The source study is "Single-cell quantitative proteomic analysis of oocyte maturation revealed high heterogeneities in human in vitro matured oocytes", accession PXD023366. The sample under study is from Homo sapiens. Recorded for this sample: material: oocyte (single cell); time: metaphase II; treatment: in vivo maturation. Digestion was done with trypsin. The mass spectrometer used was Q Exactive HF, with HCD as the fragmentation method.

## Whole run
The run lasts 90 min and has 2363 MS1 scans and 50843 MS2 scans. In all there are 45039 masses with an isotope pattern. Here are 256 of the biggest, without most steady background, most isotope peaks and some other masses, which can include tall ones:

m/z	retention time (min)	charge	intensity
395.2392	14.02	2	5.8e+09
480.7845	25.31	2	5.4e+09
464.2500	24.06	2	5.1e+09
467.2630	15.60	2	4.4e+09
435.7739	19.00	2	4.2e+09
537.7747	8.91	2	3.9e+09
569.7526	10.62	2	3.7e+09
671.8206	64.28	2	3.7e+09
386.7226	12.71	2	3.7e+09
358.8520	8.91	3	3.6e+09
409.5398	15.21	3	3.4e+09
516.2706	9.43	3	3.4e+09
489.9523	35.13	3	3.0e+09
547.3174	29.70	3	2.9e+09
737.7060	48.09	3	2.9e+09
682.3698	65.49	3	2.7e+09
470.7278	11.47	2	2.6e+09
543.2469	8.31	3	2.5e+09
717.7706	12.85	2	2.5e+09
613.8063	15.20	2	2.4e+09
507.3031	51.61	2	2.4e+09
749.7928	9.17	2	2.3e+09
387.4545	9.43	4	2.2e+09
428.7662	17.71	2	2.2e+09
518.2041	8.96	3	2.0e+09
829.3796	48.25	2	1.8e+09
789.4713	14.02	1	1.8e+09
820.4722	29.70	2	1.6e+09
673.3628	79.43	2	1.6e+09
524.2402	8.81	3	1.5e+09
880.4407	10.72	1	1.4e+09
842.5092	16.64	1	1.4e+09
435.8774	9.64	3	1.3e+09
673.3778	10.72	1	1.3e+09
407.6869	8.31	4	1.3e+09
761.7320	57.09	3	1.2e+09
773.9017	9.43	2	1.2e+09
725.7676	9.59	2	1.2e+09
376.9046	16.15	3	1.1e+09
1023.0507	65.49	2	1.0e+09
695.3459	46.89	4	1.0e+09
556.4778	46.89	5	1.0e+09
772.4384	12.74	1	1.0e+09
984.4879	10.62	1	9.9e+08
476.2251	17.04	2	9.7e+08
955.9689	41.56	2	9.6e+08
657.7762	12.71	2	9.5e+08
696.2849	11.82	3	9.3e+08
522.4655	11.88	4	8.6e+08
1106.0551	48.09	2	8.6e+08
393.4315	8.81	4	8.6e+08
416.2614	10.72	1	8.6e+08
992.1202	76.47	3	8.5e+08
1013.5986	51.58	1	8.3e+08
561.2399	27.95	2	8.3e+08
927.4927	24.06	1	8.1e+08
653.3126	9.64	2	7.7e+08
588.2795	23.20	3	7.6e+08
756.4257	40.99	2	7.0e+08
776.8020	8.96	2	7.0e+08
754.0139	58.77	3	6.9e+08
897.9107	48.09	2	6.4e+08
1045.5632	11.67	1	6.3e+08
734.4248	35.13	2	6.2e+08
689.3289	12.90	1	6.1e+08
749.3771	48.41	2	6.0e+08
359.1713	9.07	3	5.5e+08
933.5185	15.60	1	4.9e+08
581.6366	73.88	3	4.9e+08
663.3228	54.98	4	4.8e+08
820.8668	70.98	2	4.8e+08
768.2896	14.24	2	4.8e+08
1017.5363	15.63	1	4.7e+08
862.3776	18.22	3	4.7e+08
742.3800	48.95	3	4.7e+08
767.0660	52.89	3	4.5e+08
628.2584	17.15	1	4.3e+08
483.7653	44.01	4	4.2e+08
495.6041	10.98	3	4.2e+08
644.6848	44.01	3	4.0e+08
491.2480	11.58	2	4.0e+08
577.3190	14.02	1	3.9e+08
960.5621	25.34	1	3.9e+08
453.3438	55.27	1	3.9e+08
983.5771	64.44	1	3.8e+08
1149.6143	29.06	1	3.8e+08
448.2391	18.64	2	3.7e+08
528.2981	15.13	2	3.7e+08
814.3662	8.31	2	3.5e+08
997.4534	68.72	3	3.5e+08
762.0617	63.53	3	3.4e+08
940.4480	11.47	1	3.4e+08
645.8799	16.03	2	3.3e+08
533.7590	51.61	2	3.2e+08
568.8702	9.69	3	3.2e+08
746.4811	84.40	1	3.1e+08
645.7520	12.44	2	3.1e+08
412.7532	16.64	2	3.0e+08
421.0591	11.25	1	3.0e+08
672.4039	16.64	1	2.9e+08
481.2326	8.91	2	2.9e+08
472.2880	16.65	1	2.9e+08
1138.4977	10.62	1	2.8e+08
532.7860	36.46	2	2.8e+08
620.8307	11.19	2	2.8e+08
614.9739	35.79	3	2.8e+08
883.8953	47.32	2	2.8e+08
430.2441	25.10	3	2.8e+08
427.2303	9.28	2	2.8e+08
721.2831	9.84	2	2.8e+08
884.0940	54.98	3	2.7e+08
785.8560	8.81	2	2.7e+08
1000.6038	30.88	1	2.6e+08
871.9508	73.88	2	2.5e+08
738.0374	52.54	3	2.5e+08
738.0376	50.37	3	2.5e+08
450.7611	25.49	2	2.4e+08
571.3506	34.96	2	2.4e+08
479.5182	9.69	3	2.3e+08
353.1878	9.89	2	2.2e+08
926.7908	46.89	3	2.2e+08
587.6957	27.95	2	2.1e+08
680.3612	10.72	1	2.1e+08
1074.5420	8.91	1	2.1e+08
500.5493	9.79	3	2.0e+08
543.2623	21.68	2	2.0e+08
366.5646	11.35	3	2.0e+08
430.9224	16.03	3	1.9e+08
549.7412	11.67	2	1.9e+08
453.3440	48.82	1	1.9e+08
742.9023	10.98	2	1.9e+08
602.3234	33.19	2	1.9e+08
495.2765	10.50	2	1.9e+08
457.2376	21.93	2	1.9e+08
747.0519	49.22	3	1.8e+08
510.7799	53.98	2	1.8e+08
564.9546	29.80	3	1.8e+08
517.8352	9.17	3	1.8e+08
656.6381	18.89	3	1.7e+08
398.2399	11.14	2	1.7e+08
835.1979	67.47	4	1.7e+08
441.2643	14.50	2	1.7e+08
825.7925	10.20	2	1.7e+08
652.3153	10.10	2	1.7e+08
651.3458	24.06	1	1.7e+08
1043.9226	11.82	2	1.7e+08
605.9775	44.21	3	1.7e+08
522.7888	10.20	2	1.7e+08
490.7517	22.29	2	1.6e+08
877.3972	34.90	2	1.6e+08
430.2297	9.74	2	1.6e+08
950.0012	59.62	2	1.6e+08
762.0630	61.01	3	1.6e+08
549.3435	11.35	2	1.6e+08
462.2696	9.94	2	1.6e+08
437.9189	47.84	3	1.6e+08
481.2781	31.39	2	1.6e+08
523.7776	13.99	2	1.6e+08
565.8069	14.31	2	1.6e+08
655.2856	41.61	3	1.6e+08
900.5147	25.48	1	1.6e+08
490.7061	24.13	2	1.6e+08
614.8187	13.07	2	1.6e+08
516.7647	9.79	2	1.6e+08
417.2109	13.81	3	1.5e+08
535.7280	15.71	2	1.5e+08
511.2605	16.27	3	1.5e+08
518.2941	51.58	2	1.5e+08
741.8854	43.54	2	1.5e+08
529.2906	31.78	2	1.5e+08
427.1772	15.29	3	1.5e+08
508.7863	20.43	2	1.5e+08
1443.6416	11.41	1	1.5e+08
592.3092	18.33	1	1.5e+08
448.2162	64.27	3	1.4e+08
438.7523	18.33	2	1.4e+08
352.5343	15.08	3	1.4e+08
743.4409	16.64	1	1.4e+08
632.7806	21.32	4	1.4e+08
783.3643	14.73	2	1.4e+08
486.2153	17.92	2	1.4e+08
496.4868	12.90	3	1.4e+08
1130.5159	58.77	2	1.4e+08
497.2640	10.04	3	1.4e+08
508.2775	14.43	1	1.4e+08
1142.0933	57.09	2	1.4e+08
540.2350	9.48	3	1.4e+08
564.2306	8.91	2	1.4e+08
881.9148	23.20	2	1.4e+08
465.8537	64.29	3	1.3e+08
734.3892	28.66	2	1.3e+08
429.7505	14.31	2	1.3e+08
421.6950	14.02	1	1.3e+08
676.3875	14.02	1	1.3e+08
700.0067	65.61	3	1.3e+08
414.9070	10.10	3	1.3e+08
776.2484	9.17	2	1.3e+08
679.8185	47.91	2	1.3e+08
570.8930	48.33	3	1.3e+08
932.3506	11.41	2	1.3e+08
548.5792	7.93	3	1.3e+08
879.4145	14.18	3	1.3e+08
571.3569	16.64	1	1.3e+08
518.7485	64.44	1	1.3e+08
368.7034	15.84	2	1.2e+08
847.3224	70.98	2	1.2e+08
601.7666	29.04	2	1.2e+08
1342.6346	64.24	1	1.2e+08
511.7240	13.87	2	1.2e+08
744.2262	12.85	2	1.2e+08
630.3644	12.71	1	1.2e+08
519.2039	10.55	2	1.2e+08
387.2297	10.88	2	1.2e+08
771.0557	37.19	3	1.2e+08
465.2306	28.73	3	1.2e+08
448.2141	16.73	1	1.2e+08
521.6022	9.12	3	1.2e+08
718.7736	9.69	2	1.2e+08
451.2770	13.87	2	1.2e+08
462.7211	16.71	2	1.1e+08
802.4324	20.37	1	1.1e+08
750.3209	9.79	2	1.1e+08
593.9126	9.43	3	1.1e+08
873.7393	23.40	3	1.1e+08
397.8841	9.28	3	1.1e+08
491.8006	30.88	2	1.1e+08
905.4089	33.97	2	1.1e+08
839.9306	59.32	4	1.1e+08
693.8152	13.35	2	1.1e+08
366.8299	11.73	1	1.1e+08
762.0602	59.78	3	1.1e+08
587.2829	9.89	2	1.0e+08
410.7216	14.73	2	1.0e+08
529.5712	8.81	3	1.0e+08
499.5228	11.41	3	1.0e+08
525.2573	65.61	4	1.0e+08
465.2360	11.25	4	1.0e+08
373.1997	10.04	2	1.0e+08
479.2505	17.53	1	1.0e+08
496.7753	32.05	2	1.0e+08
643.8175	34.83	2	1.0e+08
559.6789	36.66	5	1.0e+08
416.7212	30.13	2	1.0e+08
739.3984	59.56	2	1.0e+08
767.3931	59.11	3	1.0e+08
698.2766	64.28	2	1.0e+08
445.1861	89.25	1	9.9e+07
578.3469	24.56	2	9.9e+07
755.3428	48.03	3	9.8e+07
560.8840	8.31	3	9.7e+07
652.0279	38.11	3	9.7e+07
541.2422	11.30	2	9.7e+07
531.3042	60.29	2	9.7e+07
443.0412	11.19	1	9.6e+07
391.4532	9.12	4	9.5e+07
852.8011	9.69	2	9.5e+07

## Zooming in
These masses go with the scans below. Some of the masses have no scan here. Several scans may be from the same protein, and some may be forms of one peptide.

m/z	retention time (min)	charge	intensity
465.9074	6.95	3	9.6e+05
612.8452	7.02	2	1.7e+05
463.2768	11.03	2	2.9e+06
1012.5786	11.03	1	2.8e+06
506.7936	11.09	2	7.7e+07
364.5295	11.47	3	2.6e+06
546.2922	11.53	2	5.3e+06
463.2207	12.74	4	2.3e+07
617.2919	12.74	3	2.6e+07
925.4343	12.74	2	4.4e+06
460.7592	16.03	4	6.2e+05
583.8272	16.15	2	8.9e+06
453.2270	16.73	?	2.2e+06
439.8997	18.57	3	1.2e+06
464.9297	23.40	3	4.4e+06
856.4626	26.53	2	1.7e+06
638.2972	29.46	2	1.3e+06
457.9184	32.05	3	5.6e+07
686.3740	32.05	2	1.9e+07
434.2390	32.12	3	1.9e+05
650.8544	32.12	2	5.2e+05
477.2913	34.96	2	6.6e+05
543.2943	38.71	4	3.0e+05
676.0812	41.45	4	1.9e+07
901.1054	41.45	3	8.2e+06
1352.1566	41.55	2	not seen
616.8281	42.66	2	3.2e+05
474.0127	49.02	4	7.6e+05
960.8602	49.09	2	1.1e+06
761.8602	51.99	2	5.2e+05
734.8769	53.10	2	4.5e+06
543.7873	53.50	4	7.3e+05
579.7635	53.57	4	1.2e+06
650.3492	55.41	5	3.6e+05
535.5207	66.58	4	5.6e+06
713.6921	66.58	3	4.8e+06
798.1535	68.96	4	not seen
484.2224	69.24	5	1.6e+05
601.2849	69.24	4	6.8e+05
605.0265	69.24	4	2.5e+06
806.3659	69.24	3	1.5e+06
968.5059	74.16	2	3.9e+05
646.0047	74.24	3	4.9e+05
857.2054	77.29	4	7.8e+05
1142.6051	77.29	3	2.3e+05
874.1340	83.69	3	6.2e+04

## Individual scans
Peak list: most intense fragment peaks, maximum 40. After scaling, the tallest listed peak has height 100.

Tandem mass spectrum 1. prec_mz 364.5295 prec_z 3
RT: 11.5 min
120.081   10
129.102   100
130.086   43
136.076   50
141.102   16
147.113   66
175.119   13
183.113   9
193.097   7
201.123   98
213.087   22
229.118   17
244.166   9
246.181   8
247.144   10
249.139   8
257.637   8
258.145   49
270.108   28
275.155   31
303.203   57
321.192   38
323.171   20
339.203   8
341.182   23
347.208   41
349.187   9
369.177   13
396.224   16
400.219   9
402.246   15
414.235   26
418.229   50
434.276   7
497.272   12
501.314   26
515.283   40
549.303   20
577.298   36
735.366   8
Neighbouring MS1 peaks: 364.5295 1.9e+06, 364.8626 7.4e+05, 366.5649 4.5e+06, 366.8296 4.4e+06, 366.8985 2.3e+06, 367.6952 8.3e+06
Marked peaks:
* 129.102 = y1-H2O
* 201.123 = a2
* 147.113 = y1
* 303.203 = y3
* 136.076 = immonium Y
* 418.229 = y4
* 258.145 = y5²⁺
* 130.086 = y1-NH3
* 515.283 = y5
* 577.298 = b5
* 270.108 = int(PDG)
* 414.235 = b4
* 213.087 = int(PD)
* 549.303 = a5
* 229.118 = b2
* 396.224 = b4-H2O
* 369.177 = int(PDGV)
* 497.272 = y5-H2O
* 349.187 = int(KGY)
* 400.219 = y4-H2O
* 339.203 = b3-H2O
* 246.181 = y2
* 735.366 = y7
* 249.139 = y5-H2O²⁺
Candidate peptides:
  DLKGYPDGVK (confidence 0.99)

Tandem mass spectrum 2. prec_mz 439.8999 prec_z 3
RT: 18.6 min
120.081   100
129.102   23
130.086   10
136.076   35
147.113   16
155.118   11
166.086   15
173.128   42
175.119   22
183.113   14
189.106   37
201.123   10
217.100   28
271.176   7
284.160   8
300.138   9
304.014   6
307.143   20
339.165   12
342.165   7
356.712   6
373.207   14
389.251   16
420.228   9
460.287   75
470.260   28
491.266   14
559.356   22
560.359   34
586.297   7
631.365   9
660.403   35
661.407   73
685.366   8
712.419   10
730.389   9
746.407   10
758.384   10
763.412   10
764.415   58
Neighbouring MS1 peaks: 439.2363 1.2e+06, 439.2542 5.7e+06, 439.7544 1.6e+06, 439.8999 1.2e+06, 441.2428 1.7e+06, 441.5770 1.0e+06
Marked peaks:
* 136.076 = immonium Y
* 470.260 = y4
* 129.102 = y1-H2O
* 147.113 = y1
* 373.207 = y3
* 130.086 = y1-NH3
* 685.366 = b6
* 586.297 = b5
Candidate peptides:
  GDKVWVYPPEK (confidence 0.90)

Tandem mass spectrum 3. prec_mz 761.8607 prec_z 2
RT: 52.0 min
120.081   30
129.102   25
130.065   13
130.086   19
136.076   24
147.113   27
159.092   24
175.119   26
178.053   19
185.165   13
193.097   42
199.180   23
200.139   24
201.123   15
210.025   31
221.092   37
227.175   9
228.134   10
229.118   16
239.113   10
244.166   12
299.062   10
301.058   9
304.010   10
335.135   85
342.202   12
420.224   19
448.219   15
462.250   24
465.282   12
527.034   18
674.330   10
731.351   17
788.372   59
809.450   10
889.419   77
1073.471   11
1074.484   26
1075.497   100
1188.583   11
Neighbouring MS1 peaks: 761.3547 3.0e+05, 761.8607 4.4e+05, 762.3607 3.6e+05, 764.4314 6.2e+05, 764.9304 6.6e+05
Marked peaks:
* 1075.497 = y10
* 335.135 = b3
* 889.419 = y9
* 788.372 = y8
* 193.097 = a2
* 221.092 = b2
* 175.119 = y1
* 462.250 = y4
* 136.076 = immonium Y
* 200.139 = int(NI-CO)
* 159.092 = immonium W
* 420.224 = a4
* 731.351 = y7
* 448.219 = b4
* 1188.583 = y11
* 228.134 = int(NI)
* 674.330 = y6
Candidate peptides:
  GYNIWTGGPDACLR (confidence 0.99)

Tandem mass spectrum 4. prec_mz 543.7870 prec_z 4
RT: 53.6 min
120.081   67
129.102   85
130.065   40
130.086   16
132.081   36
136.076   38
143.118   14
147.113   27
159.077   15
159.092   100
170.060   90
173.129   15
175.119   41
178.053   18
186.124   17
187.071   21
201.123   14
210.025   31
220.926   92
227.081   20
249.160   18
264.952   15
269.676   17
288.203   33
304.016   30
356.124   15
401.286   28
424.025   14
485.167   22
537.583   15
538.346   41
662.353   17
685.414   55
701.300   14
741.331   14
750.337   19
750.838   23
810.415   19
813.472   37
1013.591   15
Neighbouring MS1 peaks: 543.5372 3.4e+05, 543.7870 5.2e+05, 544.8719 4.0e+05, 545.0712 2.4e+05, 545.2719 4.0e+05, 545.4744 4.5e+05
Marked peaks:
* 159.092 = immonium W
* 120.081 = immonium F
* 685.414 = y5
* 175.119 = y1
* 538.346 = y4
* 813.472 = y6
* 288.203 = y2
* 401.286 = y3
* 269.676 = y4²⁺
* 662.353 = y18³⁺
* 1013.591 = y8
Candidate peptides:
  WGEELGKAESASLQFHILR selected as M+1 (confidence 0.90)

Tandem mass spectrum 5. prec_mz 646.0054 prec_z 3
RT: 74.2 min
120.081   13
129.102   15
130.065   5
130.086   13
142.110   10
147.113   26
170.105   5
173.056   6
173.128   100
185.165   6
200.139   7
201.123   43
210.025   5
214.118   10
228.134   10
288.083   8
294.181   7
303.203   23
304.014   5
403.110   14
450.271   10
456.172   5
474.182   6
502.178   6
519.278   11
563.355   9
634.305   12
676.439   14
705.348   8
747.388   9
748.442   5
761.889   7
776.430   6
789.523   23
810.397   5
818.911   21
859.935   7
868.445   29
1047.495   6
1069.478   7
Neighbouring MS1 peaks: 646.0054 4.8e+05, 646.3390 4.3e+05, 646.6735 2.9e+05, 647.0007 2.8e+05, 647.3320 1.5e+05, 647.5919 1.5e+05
Marked peaks:
* 173.128 = a2
* 201.123 = b2
* 868.445 = y16²⁺
* 147.113 = y1
* 303.203 = y3
* 818.911 = y15²⁺
* 129.102 = y1-H2O
* 130.086 = y1-NH3
* 634.305 = y6
* 519.278 = y5
* 228.134 = int(NL)
* 214.118 = int(VN)
* 747.388 = y7
* 705.348 = y13²⁺
* 1069.478 = y10
* 200.139 = int(NL-CO)
* 761.889 = y14²⁺
* 859.935 = y16-NH3²⁺
* 173.056 = int(DG)
* 810.397 = y15-NH3²⁺
Candidate peptides:
  SLVNLNLLGNELDTDGVK with a sodium ion in place of a proton (+21.982 Da); the site is not settled (confidence 0.90)

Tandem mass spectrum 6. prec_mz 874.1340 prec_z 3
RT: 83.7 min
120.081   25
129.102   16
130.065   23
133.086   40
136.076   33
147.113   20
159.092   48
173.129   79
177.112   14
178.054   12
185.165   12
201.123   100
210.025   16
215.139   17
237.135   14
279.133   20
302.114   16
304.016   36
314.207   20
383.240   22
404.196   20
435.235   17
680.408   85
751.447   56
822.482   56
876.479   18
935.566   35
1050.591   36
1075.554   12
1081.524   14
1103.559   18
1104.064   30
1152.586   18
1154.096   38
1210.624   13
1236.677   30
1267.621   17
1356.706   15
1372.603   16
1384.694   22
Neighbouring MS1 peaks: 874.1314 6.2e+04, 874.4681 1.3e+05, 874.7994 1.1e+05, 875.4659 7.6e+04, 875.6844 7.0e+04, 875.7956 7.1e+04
Marked peaks: no assignments
Candidate peptides: not identified

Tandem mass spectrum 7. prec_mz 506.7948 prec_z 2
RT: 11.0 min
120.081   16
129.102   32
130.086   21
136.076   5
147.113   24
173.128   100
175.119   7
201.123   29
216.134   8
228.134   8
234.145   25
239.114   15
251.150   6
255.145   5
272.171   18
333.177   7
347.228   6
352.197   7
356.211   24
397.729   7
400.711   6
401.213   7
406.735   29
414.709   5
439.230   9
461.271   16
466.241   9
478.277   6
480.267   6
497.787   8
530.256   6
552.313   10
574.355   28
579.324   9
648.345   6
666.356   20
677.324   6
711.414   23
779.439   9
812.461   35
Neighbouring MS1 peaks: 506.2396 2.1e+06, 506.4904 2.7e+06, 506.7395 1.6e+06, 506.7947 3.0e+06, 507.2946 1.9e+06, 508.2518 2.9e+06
Marked peaks:
* 173.128 = a2
* 812.461 = y7
* 129.102 = y1-H2O
* 406.735 = y7²⁺
* 201.123 = b2
* 574.355 = y5
* 234.145 = y2
* 356.211 = y6²⁺
* 147.113 = y1
* 711.414 = y6
* 130.086 = y1-NH3
* 666.356 = b6
* 461.271 = y4
* 239.114 = int(TH)
* 552.313 = b5
* 466.241 = int(THLN)
* 439.230 = b4
* 779.439 = b7
* 497.787 = prec-H2O²⁺
* 216.134 = y2-H2O
* 228.134 = int(LN)
* 352.197 = int(LTH)
* 397.729 = y7-H2O²⁺
* 251.150 = int(HL)
* 648.345 = b6-H2O
* 347.228 = y3
* 478.277 = int(HLNL)
Candidate peptides:
  SLTHLNLSK (confidence 0.99)

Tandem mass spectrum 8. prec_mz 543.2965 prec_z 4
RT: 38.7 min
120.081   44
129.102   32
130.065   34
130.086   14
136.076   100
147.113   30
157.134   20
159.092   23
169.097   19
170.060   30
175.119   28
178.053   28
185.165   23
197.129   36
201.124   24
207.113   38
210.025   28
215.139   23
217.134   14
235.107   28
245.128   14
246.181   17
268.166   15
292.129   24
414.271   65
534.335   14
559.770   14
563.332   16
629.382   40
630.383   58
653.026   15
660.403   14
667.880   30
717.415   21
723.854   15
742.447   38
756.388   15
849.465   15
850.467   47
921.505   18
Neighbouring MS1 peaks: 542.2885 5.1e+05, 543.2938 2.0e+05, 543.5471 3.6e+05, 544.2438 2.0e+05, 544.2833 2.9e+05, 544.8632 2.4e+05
Marked peaks:
* 414.271 = y4
* 129.102 = y1-H2O
* 147.113 = y1
* 215.139 = a2
* 246.181 = y2
* 756.388 = b14-NH3²⁺
* 130.086 = y1-NH3
Candidate peptides:
  ELAQQIGSHHISLNIDPAVK (confidence 0.60)

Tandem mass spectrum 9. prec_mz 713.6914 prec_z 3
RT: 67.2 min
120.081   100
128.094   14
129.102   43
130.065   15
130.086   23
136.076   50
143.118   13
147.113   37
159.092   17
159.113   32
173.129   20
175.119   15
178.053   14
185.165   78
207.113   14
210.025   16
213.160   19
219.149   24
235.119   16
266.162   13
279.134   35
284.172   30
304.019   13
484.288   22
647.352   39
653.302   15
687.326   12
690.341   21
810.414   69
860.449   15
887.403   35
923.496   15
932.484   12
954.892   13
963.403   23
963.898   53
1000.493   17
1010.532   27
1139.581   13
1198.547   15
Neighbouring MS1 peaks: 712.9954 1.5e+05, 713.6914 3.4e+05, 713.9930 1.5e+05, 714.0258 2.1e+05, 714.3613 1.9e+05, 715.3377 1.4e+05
Marked peaks:
* 120.081 = immonium F
* 810.414 = y6
* 136.076 = immonium Y
* 129.102 = y1-H2O
* 647.352 = y5
* 147.113 = y1
* 887.403 = b8
* 284.172 = y2
* 1010.532 = y8
* 130.086 = y1-NH3
* 484.288 = y4
* 1000.493 = b9
* 235.119 = int(PH)
* 923.496 = y7
* 653.302 = int(PHFAAE)
* 1198.547 = b11-H2O
* 207.113 = a2
* 1139.581 = y9
* 266.162 = y2-H2O
* 687.326 = b6
Candidate peptides:
  FSPHFAAELESIYYSLHK (confidence 0.99)

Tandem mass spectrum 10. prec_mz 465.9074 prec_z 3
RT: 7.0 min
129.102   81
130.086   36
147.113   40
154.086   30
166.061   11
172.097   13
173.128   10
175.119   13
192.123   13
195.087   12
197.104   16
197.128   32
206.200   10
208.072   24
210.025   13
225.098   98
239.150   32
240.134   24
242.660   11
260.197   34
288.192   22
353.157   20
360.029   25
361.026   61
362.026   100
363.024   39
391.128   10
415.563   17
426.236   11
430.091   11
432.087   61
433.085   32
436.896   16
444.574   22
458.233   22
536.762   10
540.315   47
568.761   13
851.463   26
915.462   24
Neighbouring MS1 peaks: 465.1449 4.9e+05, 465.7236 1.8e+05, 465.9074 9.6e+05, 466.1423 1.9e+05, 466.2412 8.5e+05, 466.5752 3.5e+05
Marked peaks:
* 225.098 = b2
* 129.102 = y1-H2O
* 147.113 = y1
* 130.086 = y1-NH3
* 260.197 = y2
* 851.463 = y8-CH4SO
* 915.462 = y8
* 458.233 = y8²⁺
* 444.574 = prec-CH4SO³⁺
* 353.157 = b3
* 436.896 = y11³⁺
* 197.104 = a2
* 568.761 = b10²⁺
* 426.236 = y8-CH4SO²⁺
Candidate peptides:
  SHQKPPQGM(ox)EIK (confidence 0.90)

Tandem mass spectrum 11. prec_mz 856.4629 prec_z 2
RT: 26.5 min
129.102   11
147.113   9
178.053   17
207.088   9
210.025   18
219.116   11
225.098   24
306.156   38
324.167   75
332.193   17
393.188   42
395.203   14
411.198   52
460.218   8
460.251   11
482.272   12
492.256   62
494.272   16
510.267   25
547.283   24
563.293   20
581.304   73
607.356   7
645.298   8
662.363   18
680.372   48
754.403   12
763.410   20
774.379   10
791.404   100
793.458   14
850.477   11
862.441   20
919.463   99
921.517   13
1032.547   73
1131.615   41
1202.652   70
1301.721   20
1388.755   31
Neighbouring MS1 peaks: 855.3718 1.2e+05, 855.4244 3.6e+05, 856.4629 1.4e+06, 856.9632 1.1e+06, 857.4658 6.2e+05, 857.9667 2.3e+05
Marked peaks:
* 791.404 = y7
* 919.463 = y9
* 324.167 = b3
* 581.304 = b6
* 1032.547 = y10
* 1202.652 = y12
* 492.256 = b5-H2O
* 411.198 = b4
* 680.372 = b7
* 393.188 = b4-H2O
* 1131.615 = y11
* 306.156 = b3-H2O
* 1388.755 = y14
* 510.267 = b5
* 547.283 = y5
* 225.098 = int(HS)
* 763.410 = y15²⁺
* 563.293 = b6-H2O
* 862.441 = y8
* 1301.721 = y13
* 662.363 = b7-H2O
* 332.193 = y3
* 793.458 = b8
* 395.203 = int(HSVA)
* 921.517 = b10
* 754.403 = y15-H2O²⁺
* 482.272 = a5
* 129.102 = y1-H2O
* 460.251 = y4
* 850.477 = b9
* 774.379 = y7-NH3
* 207.088 = int(HS-H2O)
* 147.113 = y1
* 645.298 = int(PFSQGQ)
* 460.218 = int(PFSQ)
Candidate peptides:
  SVHSVAVIGAPFSQGQK (confidence 0.99)

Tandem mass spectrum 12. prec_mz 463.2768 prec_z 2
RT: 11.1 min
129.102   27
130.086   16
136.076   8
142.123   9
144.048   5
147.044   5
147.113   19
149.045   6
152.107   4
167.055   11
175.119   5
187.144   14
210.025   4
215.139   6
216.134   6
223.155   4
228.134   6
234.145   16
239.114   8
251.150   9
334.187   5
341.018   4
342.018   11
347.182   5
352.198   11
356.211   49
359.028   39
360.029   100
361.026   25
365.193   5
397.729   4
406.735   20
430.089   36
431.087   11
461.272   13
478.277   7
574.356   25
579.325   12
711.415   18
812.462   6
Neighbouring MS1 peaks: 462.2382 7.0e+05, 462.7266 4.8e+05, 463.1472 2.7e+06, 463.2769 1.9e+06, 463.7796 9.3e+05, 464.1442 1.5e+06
Compared with scan 7, this peptide measures about 87.04 Da lighter. The peaks in common include that scan's y1, y2, y4, y5, y6, y6²⁺, y7 and y7²⁺. Shifted by that mass: scan 7's b4 to 352.198 (b3 here), b6 to 579.325 (b5 here).
Marked peaks:
* 356.211 = y6²⁺
* 129.102 = y1-H2O
* 574.356 = y5
* 406.735 = y7²⁺
* 147.113 = y1
* 711.415 = y6
* 130.086 = y1-NH3
* 234.145 = y2
* 187.144 = a2
* 461.272 = y4
* 579.325 = b5
* 352.198 = b3
* 251.150 = int(HL)
* 239.114 = int(TH)
* 478.277 = int(HLNL)
* 812.462 = y7
* 228.134 = int(LN)
* 216.134 = y2-H2O
* 215.139 = b2
* 365.193 = int(HLN)
* 334.187 = b3-H2O
* 223.155 = int(HL-CO)
* 397.729 = y7-H2O²⁺
Candidate peptides:
  LTHLNLSK (confidence 0.99)

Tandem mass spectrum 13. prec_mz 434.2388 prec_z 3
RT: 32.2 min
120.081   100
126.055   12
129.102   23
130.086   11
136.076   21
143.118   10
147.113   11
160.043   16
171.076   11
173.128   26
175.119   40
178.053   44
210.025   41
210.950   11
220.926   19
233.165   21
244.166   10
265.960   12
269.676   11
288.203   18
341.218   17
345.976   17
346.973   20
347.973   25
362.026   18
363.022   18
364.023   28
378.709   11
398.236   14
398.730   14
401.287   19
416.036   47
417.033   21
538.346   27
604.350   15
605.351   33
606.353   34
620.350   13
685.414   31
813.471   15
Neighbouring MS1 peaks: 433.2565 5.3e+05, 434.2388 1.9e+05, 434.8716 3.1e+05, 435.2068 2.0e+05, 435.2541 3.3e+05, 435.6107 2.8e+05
Marked peaks:
* 120.081 = immonium F
* 175.119 = y1
* 685.414 = y5
* 538.346 = y4
* 401.287 = y3
* 288.203 = y2
* 813.471 = y6
* 398.730 = y6-NH3²⁺
* 269.676 = y4²⁺
Candidate peptides:
  ESASLQFHILR (confidence 0.99)

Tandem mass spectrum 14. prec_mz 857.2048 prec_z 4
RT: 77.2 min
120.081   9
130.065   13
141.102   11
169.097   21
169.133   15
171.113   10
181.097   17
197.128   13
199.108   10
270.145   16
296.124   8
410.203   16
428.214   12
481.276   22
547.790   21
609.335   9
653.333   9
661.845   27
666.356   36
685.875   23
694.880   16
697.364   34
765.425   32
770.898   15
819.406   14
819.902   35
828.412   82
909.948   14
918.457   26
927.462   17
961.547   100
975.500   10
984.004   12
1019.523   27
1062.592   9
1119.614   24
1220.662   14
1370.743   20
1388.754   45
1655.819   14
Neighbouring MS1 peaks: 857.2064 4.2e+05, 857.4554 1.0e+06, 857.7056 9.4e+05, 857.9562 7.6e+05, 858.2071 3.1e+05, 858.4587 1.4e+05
Marked peaks:
* 961.547 = y9
* 828.412 = b14²⁺
* 1388.754 = y14
* 666.356 = y6
* 819.902 = b14-NH3²⁺
* 697.364 = b12²⁺
* 765.425 = y7
* 1019.523 = b18²⁺
* 661.845 = b11²⁺
* 918.457 = b16-H2O²⁺
* 1119.614 = y11
* 685.875 = y14-H2O²⁺
* 481.276 = y9²⁺
* 169.097 = int(AP)
* 547.790 = b9²⁺
* 1370.743 = y14-H2O
* 927.462 = b16²⁺
* 181.097 = int(PT-H2O)
* 694.880 = y14²⁺
* 270.145 = int(PAT)
* 169.133 = int(PV-CO)
* 770.898 = b13²⁺
* 819.406 = b14-H2O²⁺
* 1220.662 = y12
* 1655.819 = b14
* 197.128 = int(PV)
* 984.004 = b17²⁺
* 428.214 = int(PATGT)
* 141.102 = int(AP-CO)
* 975.500 = b17-NH3²⁺
* 199.108 = int(PT)
* 171.113 = int(GL)
* 1062.592 = y10
* 120.081 = immonium F
* 653.333 = b11-NH3²⁺
* 609.335 = y5
Candidate peptides:
  QRPIHLSFDIDAFDPTLAPATGTPVVGGLTYR (confidence 0.90)

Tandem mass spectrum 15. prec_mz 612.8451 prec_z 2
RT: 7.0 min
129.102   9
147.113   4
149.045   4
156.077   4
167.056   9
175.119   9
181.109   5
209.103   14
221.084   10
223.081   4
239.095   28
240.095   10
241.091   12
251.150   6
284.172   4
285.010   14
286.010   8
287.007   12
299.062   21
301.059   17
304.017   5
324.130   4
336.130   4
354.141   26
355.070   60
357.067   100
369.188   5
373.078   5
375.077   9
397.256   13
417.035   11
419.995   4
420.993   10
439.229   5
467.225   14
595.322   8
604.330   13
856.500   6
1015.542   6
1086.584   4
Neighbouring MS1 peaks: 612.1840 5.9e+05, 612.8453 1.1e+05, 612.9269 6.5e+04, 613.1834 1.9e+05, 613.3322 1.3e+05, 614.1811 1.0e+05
Marked peaks:
* 604.330 = prec-NH3²⁺
* 175.119 = y1
* 856.500 = y8
* 369.188 = b3
Candidate peptides:
  RPDALPGQSKR (confidence 0.60)

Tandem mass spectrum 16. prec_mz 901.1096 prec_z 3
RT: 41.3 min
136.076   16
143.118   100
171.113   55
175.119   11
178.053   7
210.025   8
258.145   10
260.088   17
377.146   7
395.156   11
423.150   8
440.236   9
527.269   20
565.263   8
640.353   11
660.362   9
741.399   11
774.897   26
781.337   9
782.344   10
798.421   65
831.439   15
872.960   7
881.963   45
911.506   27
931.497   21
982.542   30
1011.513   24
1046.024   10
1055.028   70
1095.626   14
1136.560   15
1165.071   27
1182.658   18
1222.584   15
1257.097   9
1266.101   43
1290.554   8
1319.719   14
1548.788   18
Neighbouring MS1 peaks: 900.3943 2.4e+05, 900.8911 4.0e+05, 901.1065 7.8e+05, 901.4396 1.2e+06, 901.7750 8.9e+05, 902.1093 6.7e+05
Marked peaks:
* 143.118 = a2
* 1055.028 = y21²⁺
* 798.421 = y8
* 171.113 = b2
* 881.963 = y18²⁺
* 1266.101 = y25²⁺
* 982.542 = y10
* 1165.071 = y23²⁺
* 911.506 = y9
* 774.897 = y16²⁺
* 1011.513 = y20²⁺
* 931.497 = y19²⁺
* 527.269 = y5
* 1548.788 = y16
* 1182.658 = y12
* 260.088 = int(SDG)
* 136.076 = immonium Y
* 1222.584 = y24²⁺
* 1136.560 = y22²⁺
* 831.439 = y17²⁺
* 1319.719 = y13
* 1095.626 = y11
* 741.399 = y7
* 175.119 = y1
* 640.353 = y6
* 258.145 = b3
* 1046.024 = y21-H2O²⁺
* 1257.097 = y25-H2O²⁺
* 660.362 = y13²⁺
* 440.236 = y4
* 423.150 = int(SDGY)
* 872.960 = y18-H2O²⁺
Candidate peptides:
  AVSDGYSC(cam)VTLGGDHSLAIGTISGHAR (confidence 0.99)

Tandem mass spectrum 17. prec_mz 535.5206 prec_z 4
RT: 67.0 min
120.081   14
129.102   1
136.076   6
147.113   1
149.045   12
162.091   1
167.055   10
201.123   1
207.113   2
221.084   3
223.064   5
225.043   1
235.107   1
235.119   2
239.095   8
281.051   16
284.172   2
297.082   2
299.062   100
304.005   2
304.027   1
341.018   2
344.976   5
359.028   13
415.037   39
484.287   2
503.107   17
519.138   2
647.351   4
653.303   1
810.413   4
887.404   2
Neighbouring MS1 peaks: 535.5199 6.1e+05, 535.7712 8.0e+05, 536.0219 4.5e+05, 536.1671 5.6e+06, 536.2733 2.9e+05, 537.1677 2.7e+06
The same neutral mass as scan 9, at another charge and at about the same time. Recurring here: that scan's b8, y1, y2, y4, y5 and y6.
Marked peaks:
* 120.081 = immonium F
* 136.076 = immonium Y
* 810.413 = y6
* 647.351 = y5
* 284.172 = y2
* 207.113 = a2
* 887.404 = b8
* 484.287 = y4
* 129.102 = y1-H2O
* 235.107 = b2
* 147.113 = y1
Candidate peptides:
  FSPHFAAELESIYYSLHK (confidence 0.90)

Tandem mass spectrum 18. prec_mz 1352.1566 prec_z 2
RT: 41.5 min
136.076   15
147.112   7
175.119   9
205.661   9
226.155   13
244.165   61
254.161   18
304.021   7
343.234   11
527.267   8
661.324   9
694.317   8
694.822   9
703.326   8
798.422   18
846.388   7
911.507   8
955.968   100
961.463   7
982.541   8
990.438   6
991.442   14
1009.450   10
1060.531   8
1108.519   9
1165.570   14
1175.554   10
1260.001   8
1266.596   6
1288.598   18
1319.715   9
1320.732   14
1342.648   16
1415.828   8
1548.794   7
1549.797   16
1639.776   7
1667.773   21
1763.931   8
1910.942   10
Marked peaks:
* 798.422 = y8
* 1342.648 = prec-NH3²⁺
* 1549.797 = y16 M+1
* 136.076 = immonium Y
* 1319.715 = y13
* 175.119 = y1
* 982.541 = y10
* 911.507 = y9
* 527.267 = y5
* 1548.794 = y16
Candidate peptides:
  AVSDGYSC(cam)VTLGGDHSLAIGTISGHAR selected as M+2 (confidence 0.90)

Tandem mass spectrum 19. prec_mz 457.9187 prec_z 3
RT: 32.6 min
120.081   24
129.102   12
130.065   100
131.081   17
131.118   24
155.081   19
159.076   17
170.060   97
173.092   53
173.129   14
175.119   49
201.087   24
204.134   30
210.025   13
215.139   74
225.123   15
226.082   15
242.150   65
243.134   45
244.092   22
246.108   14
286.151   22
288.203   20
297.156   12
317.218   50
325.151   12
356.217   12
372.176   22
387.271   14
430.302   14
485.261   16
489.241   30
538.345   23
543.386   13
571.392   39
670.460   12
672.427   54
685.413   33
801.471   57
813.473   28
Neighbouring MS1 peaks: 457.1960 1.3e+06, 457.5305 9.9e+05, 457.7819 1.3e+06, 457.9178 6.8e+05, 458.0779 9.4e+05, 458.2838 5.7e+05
Against scan 13, this peptide measures about 71.04 Da heavier. Shared peaks include that scan's y1, y2, y4, y5 and y6.
Marked peaks:
* 173.092 = a2
* 175.119 = y1
* 685.413 = y5
* 813.473 = y6
* 201.087 = b2
* 120.081 = immonium F
* 538.345 = y4
* 288.203 = y2
* 246.108 = int(SAS)
Candidate peptides:
  AESASLQFHILR (confidence 0.99)
Probable co-eluting peptide: IEELILGK, 2+, precursor 457.78. Ions: y2 204.134, b2 243.134, y3 317.218, b3 372.176, y4 430.302, b4 485.261, y5 543.386, y6 672.427, y7 801.471

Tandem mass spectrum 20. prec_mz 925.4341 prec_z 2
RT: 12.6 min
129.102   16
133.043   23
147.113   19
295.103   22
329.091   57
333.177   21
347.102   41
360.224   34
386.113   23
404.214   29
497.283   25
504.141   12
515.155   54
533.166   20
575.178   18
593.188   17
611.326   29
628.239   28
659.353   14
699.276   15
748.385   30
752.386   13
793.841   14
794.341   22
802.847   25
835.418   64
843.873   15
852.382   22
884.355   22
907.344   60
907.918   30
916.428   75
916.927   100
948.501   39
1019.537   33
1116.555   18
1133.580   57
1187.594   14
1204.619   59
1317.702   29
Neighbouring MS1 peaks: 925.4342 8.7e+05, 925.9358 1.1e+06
Marked peaks:
* 916.927 = prec-NH3²⁺
* 916.428 = prec-H2O²⁺
* 835.418 = y7
* 1204.619 = y11
* 329.091 = b3-H2O
* 1133.580 = y10
* 515.155 = b5-H2O
* 347.102 = b3
* 948.501 = y8
* 360.224 = y3
* 1019.537 = y9
* 748.385 = y6
* 611.326 = y5
* 1317.702 = y12
* 628.239 = b6-H2O
* 802.847 = b15²⁺
* 497.283 = y4
* 386.113 = b4-H2O
* 133.043 = immonium C(cam)
* 852.382 = b16²⁺
* 794.341 = b15-NH3²⁺
* 884.355 = b9-H2O
* 533.166 = b5
* 147.113 = y1
* 1116.555 = y10-NH3
* 129.102 = y1-H2O
* 843.873 = b16-NH3²⁺
* 699.276 = b7-H2O
* 793.841 = b15-H2O²⁺
* 1187.594 = y11-NH3
* 659.353 = y12²⁺
* 752.386 = y14²⁺
Candidate peptides:
  EGC(cam)GELANALSHNHNVK (confidence 0.99)

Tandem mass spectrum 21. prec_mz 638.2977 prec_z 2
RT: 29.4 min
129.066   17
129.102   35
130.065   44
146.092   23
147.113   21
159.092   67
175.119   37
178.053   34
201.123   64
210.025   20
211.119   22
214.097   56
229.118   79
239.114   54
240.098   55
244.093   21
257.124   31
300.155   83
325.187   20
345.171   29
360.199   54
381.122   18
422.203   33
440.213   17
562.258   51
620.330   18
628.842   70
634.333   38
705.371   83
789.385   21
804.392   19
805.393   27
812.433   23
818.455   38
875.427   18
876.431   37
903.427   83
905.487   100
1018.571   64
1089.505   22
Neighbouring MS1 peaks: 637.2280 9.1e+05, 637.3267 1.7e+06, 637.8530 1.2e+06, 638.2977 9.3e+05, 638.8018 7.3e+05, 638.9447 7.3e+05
Marked peaks:
* 903.427 = y8
* 159.092 = immonium W
* 360.199 = y3
* 562.258 = y5
* 175.119 = y1
* 345.171 = a2
* 1089.505 = y9
* 789.385 = y7
Candidate peptides:
  WWNNLSDGQR (confidence 0.99)
Probable co-eluting peptide: QQISLATQMVR, 2+, precursor 637.85. Ions: b2 257.124, y5 634.333, y6 705.371, y7 818.455, y8 905.487, y9 1018.571

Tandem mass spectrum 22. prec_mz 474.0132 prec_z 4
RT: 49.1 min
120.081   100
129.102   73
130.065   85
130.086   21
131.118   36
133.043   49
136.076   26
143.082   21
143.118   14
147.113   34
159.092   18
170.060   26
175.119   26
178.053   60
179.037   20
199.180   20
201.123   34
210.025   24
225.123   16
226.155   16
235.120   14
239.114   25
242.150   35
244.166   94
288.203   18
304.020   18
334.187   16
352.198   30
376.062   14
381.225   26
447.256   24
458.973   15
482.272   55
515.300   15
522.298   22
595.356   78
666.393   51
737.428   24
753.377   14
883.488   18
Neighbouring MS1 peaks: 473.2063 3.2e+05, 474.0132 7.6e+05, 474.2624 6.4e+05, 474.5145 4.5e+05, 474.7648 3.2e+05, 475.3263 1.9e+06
Marked peaks:
* 244.166 = y2
* 595.356 = y5
* 129.102 = y1-H2O
* 482.272 = y4
* 666.393 = y6
* 133.043 = immonium C(cam)
* 242.150 = b2
* 147.113 = y1
* 352.198 = int(LTH)
* 381.225 = y3
* 737.428 = y7
* 130.086 = y1-NH3
* 883.488 = b8
* 226.155 = y2-H2O
* 225.123 = b2-NH3
* 334.187 = int(LTH-H2O)
* 515.300 = int(KLLC(cam))
* 753.377 = b7-NH3
Candidate peptides:
  LQDDGIKLLC(cam)AALTHPK (confidence 0.99)

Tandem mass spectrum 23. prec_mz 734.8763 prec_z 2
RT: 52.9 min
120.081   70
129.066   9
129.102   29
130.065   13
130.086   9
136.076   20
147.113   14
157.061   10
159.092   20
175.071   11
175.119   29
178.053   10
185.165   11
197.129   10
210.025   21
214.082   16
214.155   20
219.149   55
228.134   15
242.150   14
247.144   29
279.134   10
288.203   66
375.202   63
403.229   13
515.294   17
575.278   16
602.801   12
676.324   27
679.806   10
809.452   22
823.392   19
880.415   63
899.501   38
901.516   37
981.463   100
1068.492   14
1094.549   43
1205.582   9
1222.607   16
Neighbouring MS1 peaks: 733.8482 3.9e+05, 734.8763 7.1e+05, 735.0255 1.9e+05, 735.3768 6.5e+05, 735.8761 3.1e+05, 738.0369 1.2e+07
Marked peaks:
* 981.463 = y9
* 120.081 = immonium F
* 288.203 = y2
* 880.415 = y8
* 375.202 = b3
* 219.149 = a2
* 1094.549 = y10
* 247.144 = b2
* 175.119 = y1
* 676.324 = y6
* 214.155 = int(QI-CO)
* 823.392 = y7
* 1222.607 = y11
* 575.278 = y5
* 228.134 = int(VQ)
* 242.150 = int(QI)
* 403.229 = y3
* 602.801 = y11-H2O²⁺
* 1205.582 = y11-NH3
Candidate peptides:
  FVQITGFTGDDLR (confidence 0.99)

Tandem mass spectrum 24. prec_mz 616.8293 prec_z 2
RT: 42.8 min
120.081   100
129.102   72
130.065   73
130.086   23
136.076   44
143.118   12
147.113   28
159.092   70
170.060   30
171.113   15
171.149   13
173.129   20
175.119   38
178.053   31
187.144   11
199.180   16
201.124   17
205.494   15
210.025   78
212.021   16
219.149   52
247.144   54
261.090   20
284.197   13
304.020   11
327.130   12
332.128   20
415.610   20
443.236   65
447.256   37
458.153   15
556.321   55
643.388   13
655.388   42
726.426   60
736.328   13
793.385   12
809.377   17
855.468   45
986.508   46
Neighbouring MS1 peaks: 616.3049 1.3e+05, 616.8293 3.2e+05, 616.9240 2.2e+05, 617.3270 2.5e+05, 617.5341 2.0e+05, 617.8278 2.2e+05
Marked peaks:
* 120.081 = immonium F
* 443.236 = y4
* 726.426 = y7
* 556.321 = y5
* 247.144 = b2
* 219.149 = a2
* 986.508 = y9
* 855.468 = y8
* 655.388 = y6
* 175.119 = y1
* 332.128 = int(MEA)
* 261.090 = int(ME)
* 171.113 = int(AV)
* 284.197 = int(AVL)
* 143.118 = int(AV-CO)
Candidate peptides:
  VFMEAVLPNGR (confidence 0.99)

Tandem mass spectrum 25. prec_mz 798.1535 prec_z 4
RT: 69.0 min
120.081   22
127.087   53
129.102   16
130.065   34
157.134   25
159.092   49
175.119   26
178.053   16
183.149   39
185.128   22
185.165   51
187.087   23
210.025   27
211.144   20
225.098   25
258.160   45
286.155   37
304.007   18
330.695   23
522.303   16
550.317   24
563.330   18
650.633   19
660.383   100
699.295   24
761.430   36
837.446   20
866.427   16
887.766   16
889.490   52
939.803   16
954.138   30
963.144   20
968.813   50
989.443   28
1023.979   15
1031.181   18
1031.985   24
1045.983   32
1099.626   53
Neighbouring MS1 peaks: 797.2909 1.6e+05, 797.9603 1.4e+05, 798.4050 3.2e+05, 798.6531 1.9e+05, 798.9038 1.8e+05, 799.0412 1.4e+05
Marked peaks:
* 660.383 = y6
* 1099.626 = y10
* 889.490 = y8
* 968.813 = y26³⁺
* 159.092 = immonium W
* 258.160 = a2
* 183.149 = int(LP-CO)
* 286.155 = b2
* 761.430 = y7
* 1045.983 = b18²⁺
* 989.443 = b17²⁺
* 175.119 = y1
* 225.098 = int(SH)
* 550.317 = y10²⁺
* 330.695 = y6²⁺
* 120.081 = immonium F
* 211.144 = int(LP)
* 563.330 = y5
* 939.803 = y25³⁺
Candidate peptides:
  VWSLTGQVAEDRFPESHLPIQTPGAFLR with a potassium ion in place of a proton (+37.956 Da); the site is not settled (confidence 0.40)

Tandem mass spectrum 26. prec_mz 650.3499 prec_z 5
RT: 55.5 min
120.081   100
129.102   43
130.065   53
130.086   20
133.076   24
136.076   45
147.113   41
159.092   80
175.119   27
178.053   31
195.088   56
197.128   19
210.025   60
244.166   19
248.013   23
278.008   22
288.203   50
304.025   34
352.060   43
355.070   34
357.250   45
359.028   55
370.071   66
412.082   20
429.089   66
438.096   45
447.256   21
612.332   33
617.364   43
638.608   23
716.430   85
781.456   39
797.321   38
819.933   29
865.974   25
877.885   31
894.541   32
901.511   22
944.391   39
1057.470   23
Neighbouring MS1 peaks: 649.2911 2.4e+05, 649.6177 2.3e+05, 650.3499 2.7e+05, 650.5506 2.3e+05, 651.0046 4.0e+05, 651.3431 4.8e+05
Marked peaks:
* 716.430 = y6
* 159.092 = immonium W
* 288.203 = y2
* 617.364 = y5
* 175.119 = y1
* 865.974 = b17²⁺
* 244.166 = a3
Candidate peptides:
  TGLNALHQAVHPIHGLAWTDGNQVVLTDLR selected as M+1 (confidence 0.55)

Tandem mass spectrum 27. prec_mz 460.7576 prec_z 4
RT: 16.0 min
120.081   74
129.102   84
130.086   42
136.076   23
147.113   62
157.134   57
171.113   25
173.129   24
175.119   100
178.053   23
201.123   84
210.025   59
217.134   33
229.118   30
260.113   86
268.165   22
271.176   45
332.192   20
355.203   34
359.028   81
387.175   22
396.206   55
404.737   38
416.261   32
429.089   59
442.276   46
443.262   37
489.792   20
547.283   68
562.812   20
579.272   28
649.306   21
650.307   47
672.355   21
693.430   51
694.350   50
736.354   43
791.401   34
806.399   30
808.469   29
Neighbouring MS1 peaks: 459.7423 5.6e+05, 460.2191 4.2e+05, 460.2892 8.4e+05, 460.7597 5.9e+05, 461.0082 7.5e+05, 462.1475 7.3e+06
Relative to scan 11, this peptide measures about 128.09 Da heavier. Recurring here: that scan's y1, y3, y5 and y7. Moved by the same mass: scan 11's b7 to 808.469 (b8 here).
Marked peaks:
* 129.102 = y1-H2O
* 120.081 = immonium F
* 547.283 = y5
* 147.113 = y1
* 396.206 = y7²⁺
* 694.350 = y6
* 130.086 = y1-NH3
* 404.737 = b8²⁺
* 791.401 = y7
* 355.203 = b7²⁺
* 808.469 = b8
* 332.192 = y3
* 489.792 = b10²⁺
Candidate peptides:
  KSVHSVAVIGAPFSQGQK (confidence 0.90)

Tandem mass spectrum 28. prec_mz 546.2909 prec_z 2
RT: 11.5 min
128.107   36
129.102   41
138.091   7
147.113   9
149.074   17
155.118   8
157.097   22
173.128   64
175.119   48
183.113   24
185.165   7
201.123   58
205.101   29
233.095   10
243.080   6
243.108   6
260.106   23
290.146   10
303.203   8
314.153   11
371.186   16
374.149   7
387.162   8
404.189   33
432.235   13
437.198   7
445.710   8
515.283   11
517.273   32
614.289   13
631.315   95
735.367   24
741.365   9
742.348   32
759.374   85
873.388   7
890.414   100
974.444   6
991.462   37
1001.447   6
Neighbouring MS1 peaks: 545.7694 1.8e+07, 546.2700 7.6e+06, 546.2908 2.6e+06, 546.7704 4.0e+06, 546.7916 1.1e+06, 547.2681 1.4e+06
The same neutral mass as scan 1, at another charge and at about the same time. Recurring here: that scan's y1, y3, y5 and y7.
Marked peaks:
* 201.123 = a2
* 129.102 = y1-H2O
* 735.367 = y7
* 432.235 = y8²⁺
* 515.283 = y5
* 147.113 = y1
* 303.203 = y3
Candidate peptides:
  DLKGYPDGVK (confidence 0.90)

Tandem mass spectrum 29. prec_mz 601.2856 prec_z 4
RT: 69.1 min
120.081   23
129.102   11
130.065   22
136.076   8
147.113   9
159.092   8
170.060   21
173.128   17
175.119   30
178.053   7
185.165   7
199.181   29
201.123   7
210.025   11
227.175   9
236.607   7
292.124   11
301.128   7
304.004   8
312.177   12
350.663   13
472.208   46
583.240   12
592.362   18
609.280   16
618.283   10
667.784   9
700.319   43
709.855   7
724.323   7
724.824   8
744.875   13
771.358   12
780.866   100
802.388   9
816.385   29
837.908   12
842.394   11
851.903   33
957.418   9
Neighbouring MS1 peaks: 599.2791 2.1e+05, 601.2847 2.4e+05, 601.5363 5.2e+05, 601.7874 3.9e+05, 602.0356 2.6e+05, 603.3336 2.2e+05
Marked peaks:
* 472.208 = y3
* 700.319 = y5
* 175.119 = y1
* 199.181 = a2
* 120.081 = immonium F
* 350.663 = y5²⁺
* 312.177 = y2
* 583.240 = y4-H2O
* 771.358 = y6
* 292.124 = y4-H2O²⁺
* 842.394 = y7
* 227.175 = b2
* 957.418 = y8
* 236.607 = y3²⁺
* 301.128 = y4²⁺
Candidate peptides:
  LLQDEFPGIPSPLDAAVEC(cam)HR with a calcium ion in place of two protons (+37.947 Da); the site is not settled (confidence 0.40)

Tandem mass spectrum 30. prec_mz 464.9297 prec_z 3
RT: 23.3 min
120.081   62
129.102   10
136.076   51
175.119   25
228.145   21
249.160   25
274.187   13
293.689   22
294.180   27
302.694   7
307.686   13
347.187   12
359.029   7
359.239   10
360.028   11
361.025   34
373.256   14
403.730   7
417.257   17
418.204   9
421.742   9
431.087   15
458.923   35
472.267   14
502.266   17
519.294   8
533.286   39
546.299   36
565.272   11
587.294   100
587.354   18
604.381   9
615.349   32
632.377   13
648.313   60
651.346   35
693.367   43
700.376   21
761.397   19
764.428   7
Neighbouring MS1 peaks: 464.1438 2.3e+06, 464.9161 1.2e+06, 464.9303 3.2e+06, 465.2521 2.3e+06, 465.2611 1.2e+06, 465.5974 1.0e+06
Marked peaks:
* 693.367 = b5
* 458.923 = prec-H2O³⁺
* 294.180 = y5²⁺
* 175.119 = y1
* 587.354 = y5
* 632.377 = y10²⁺
* 347.187 = b5²⁺
* 403.730 = b6²⁺
Candidate peptides:
  EHRNRLLADIR (confidence 0.70)
Probable co-eluting peptide: RAPFDLFENRK, 3+, precursor 464.92. Ions: b2 228.145, y3 417.257, b4 472.267, y4 546.299, b5 587.294

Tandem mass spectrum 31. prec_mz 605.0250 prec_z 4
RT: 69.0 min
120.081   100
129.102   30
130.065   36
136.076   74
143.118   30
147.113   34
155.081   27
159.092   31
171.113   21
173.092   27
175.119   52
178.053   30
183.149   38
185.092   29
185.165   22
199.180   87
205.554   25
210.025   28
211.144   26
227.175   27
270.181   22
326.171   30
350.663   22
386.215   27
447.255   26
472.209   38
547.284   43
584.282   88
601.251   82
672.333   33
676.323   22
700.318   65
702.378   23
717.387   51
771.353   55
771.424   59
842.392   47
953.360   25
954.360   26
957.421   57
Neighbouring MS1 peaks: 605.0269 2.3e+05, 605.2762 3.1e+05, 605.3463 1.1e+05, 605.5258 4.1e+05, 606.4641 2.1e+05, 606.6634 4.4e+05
Marked peaks:
* 120.081 = immonium F
* 584.282 = y10²⁺
* 199.180 = a2
* 601.251 = y4
* 700.318 = y5
* 957.421 = y8
* 771.353 = y6
* 175.119 = y1
* 842.392 = y7
* 183.149 = int(IP-CO)
* 472.209 = y3
* 143.118 = int(GI-CO)
* 326.171 = int(PLD)
* 185.092 = int(PS)
* 227.175 = b2
* 155.081 = int(PG)
* 211.144 = int(IP)
* 954.360 = b8 M+1
* 953.360 = b8
* 350.663 = y5²⁺
* 676.323 = y12²⁺
* 171.113 = int(GI)
Candidate peptides:
  LLQDEFPGIPSPLDAAVEC(cam)HR plus an iron(III) ion in place of three protons (+52.911 Da), site not determined (confidence 0.90)

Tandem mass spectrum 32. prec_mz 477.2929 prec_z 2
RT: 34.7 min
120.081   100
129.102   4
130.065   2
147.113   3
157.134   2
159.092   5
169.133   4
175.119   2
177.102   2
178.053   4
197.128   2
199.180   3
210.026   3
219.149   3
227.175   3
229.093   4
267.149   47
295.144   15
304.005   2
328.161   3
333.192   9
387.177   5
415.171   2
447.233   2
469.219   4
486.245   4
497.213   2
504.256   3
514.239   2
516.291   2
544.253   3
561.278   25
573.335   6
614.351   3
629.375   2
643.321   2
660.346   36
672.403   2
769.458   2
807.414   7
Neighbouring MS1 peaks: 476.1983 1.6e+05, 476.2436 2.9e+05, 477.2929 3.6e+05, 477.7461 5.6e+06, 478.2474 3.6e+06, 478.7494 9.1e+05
Marked peaks:
* 573.335 = y5
* 769.458 = y7
* 672.403 = y6
* 157.134 = a2
* 175.119 = y1
Candidate peptides:
  ALPVIGEVR (confidence 0.75)

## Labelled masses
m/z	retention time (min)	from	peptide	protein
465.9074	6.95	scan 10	SHQKPPQGM(ox)EIK	PGM3
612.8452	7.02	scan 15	RPDALPGQSKR (uncertain)	TLE6, if the peptide is right
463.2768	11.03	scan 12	LTHLNLSK	NLRP13
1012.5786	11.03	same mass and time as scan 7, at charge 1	SLTHLNLSK	NLRP13
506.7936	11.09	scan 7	SLTHLNLSK	NLRP13
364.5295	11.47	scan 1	DLKGYPDGVK	TLE6
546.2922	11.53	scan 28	DLKGYPDGVK	TLE6
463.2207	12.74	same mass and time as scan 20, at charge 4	EGC(cam)GELANALSHNHNVK	NLRP13
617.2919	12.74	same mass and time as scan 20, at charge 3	EGC(cam)GELANALSHNHNVK	NLRP13
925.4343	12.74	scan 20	EGC(cam)GELANALSHNHNVK	NLRP13
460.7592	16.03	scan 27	KSVHSVAVIGAPFSQGQK	ARG2
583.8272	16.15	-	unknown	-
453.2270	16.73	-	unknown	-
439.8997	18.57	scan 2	GDKVWVYPPEK	HPX
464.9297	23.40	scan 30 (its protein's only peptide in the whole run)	EHRNRLLADIR (uncertain)	IFI44L, if the peptide is right (rests on one peptide)
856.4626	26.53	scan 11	SVHSVAVIGAPFSQGQK	ARG2
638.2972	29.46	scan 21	WWNNLSDGQR	PARL
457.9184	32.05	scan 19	AESASLQFHILR	NLRP13
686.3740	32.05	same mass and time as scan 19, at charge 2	AESASLQFHILR	NLRP13
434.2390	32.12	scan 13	ESASLQFHILR	NLRP13
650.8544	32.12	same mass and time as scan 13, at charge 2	ESASLQFHILR	NLRP13
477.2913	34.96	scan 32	ALPVIGEVR (uncertain)	WDCP, if the peptide is right
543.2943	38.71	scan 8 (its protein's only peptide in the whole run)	ELAQQIGSHHISLNIDPAVK (uncertain)	NADSYN1, if the peptide is right (rests on one peptide)
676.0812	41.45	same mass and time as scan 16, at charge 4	AVSDGYSC(cam)VTLGGDHSLAIGTISGHAR	ARG2
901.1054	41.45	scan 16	AVSDGYSC(cam)VTLGGDHSLAIGTISGHAR	ARG2
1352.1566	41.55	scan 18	AVSDGYSC(cam)VTLGGDHSLAIGTISGHAR selected as M+2	ARG2
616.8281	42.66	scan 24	VFMEAVLPNGR	ZP1
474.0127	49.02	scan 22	LQDDGIKLLC(cam)AALTHPK	NLRP13
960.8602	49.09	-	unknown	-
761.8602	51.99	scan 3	GYNIWTGGPDACLR	TLE6
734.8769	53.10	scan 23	FVQITGFTGDDLR	NLRP13
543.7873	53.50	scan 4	WGEELGKAESASLQFHILR selected as M+1	NLRP13
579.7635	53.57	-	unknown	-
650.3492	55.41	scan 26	TGLNALHQAVHPIHGLAWTDGNQVVLTDLR selected as M+1 (uncertain)	WDCP, if the peptide is right
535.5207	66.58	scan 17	FSPHFAAELESIYYSLHK	TLE6
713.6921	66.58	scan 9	FSPHFAAELESIYYSLHK	TLE6
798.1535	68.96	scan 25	VWSLTGQVAEDRFPESHLPIQTPGAFLR with a potassium ion in place of a proton (+37.956 Da); the site is not settled (only a guess)	TLE6, if the peptide is right
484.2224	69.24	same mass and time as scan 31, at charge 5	LLQDEFPGIPSPLDAAVEC(cam)HR and an iron(III) ion in place of three protons (+52.911 Da), position not fixed by the fragments	HPX
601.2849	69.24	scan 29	LLQDEFPGIPSPLDAAVEC(cam)HR, carrying a calcium ion in place of two protons (+37.947 Da) at an undetermined site (only a guess)	HPX, if the peptide is right
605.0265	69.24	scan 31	LLQDEFPGIPSPLDAAVEC(cam)HR and an iron(III) ion in place of three protons (+52.911 Da), position not fixed by the fragments	HPX
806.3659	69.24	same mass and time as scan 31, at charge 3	LLQDEFPGIPSPLDAAVEC(cam)HR and an iron(III) ion in place of three protons (+52.911 Da), position not fixed by the fragments	HPX
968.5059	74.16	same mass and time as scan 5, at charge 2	SLVNLNLLGNELDTDGVK plus a sodium ion in place of a proton (+21.982 Da), site not determined	NLRP13
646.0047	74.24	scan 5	SLVNLNLLGNELDTDGVK + a sodium ion in place of a proton (+21.982 Da) (site open)	NLRP13
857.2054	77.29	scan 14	QRPIHLSFDIDAFDPTLAPATGTPVVGGLTYR	ARG2
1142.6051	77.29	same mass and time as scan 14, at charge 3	QRPIHLSFDIDAFDPTLAPATGTPVVGGLTYR	ARG2
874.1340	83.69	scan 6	unknown	-

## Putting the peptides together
- Scans 1, 3, 9, 17 and 28: 3 peptides of Transducin-like enhancer protein 6 (TLE6, Q9H808). These scans cover residues 46-63, 416-425 and 431-444 of its 572 residues. Scans 15 and 25 may belong here too.
- Scans 2 and 31: 2 peptides of Hemopexin (HPX, P02790). These scans cover residues 113-123 and 131-151 of its 462 residues. Scan 29 may belong here too.
- Scans 4, 5, 7, 12, 13, 19, 20, 22 and 23: 9 peptides of NACHT, LRR and PYD domains-containing protein 13 (NLRP13, Q86W25). These scans cover residues 380-392, 619-637, 850-866, 896-904, 939-955 and 1009-1026 of its 1043 residues.
- Scans 11, 14, 16, 18 and 27: 4 peptides of Arginase-2, mitochondrial (ARG2, P78540). These scans cover residues 21-38, 106-132 and 243-274 of its 354 residues.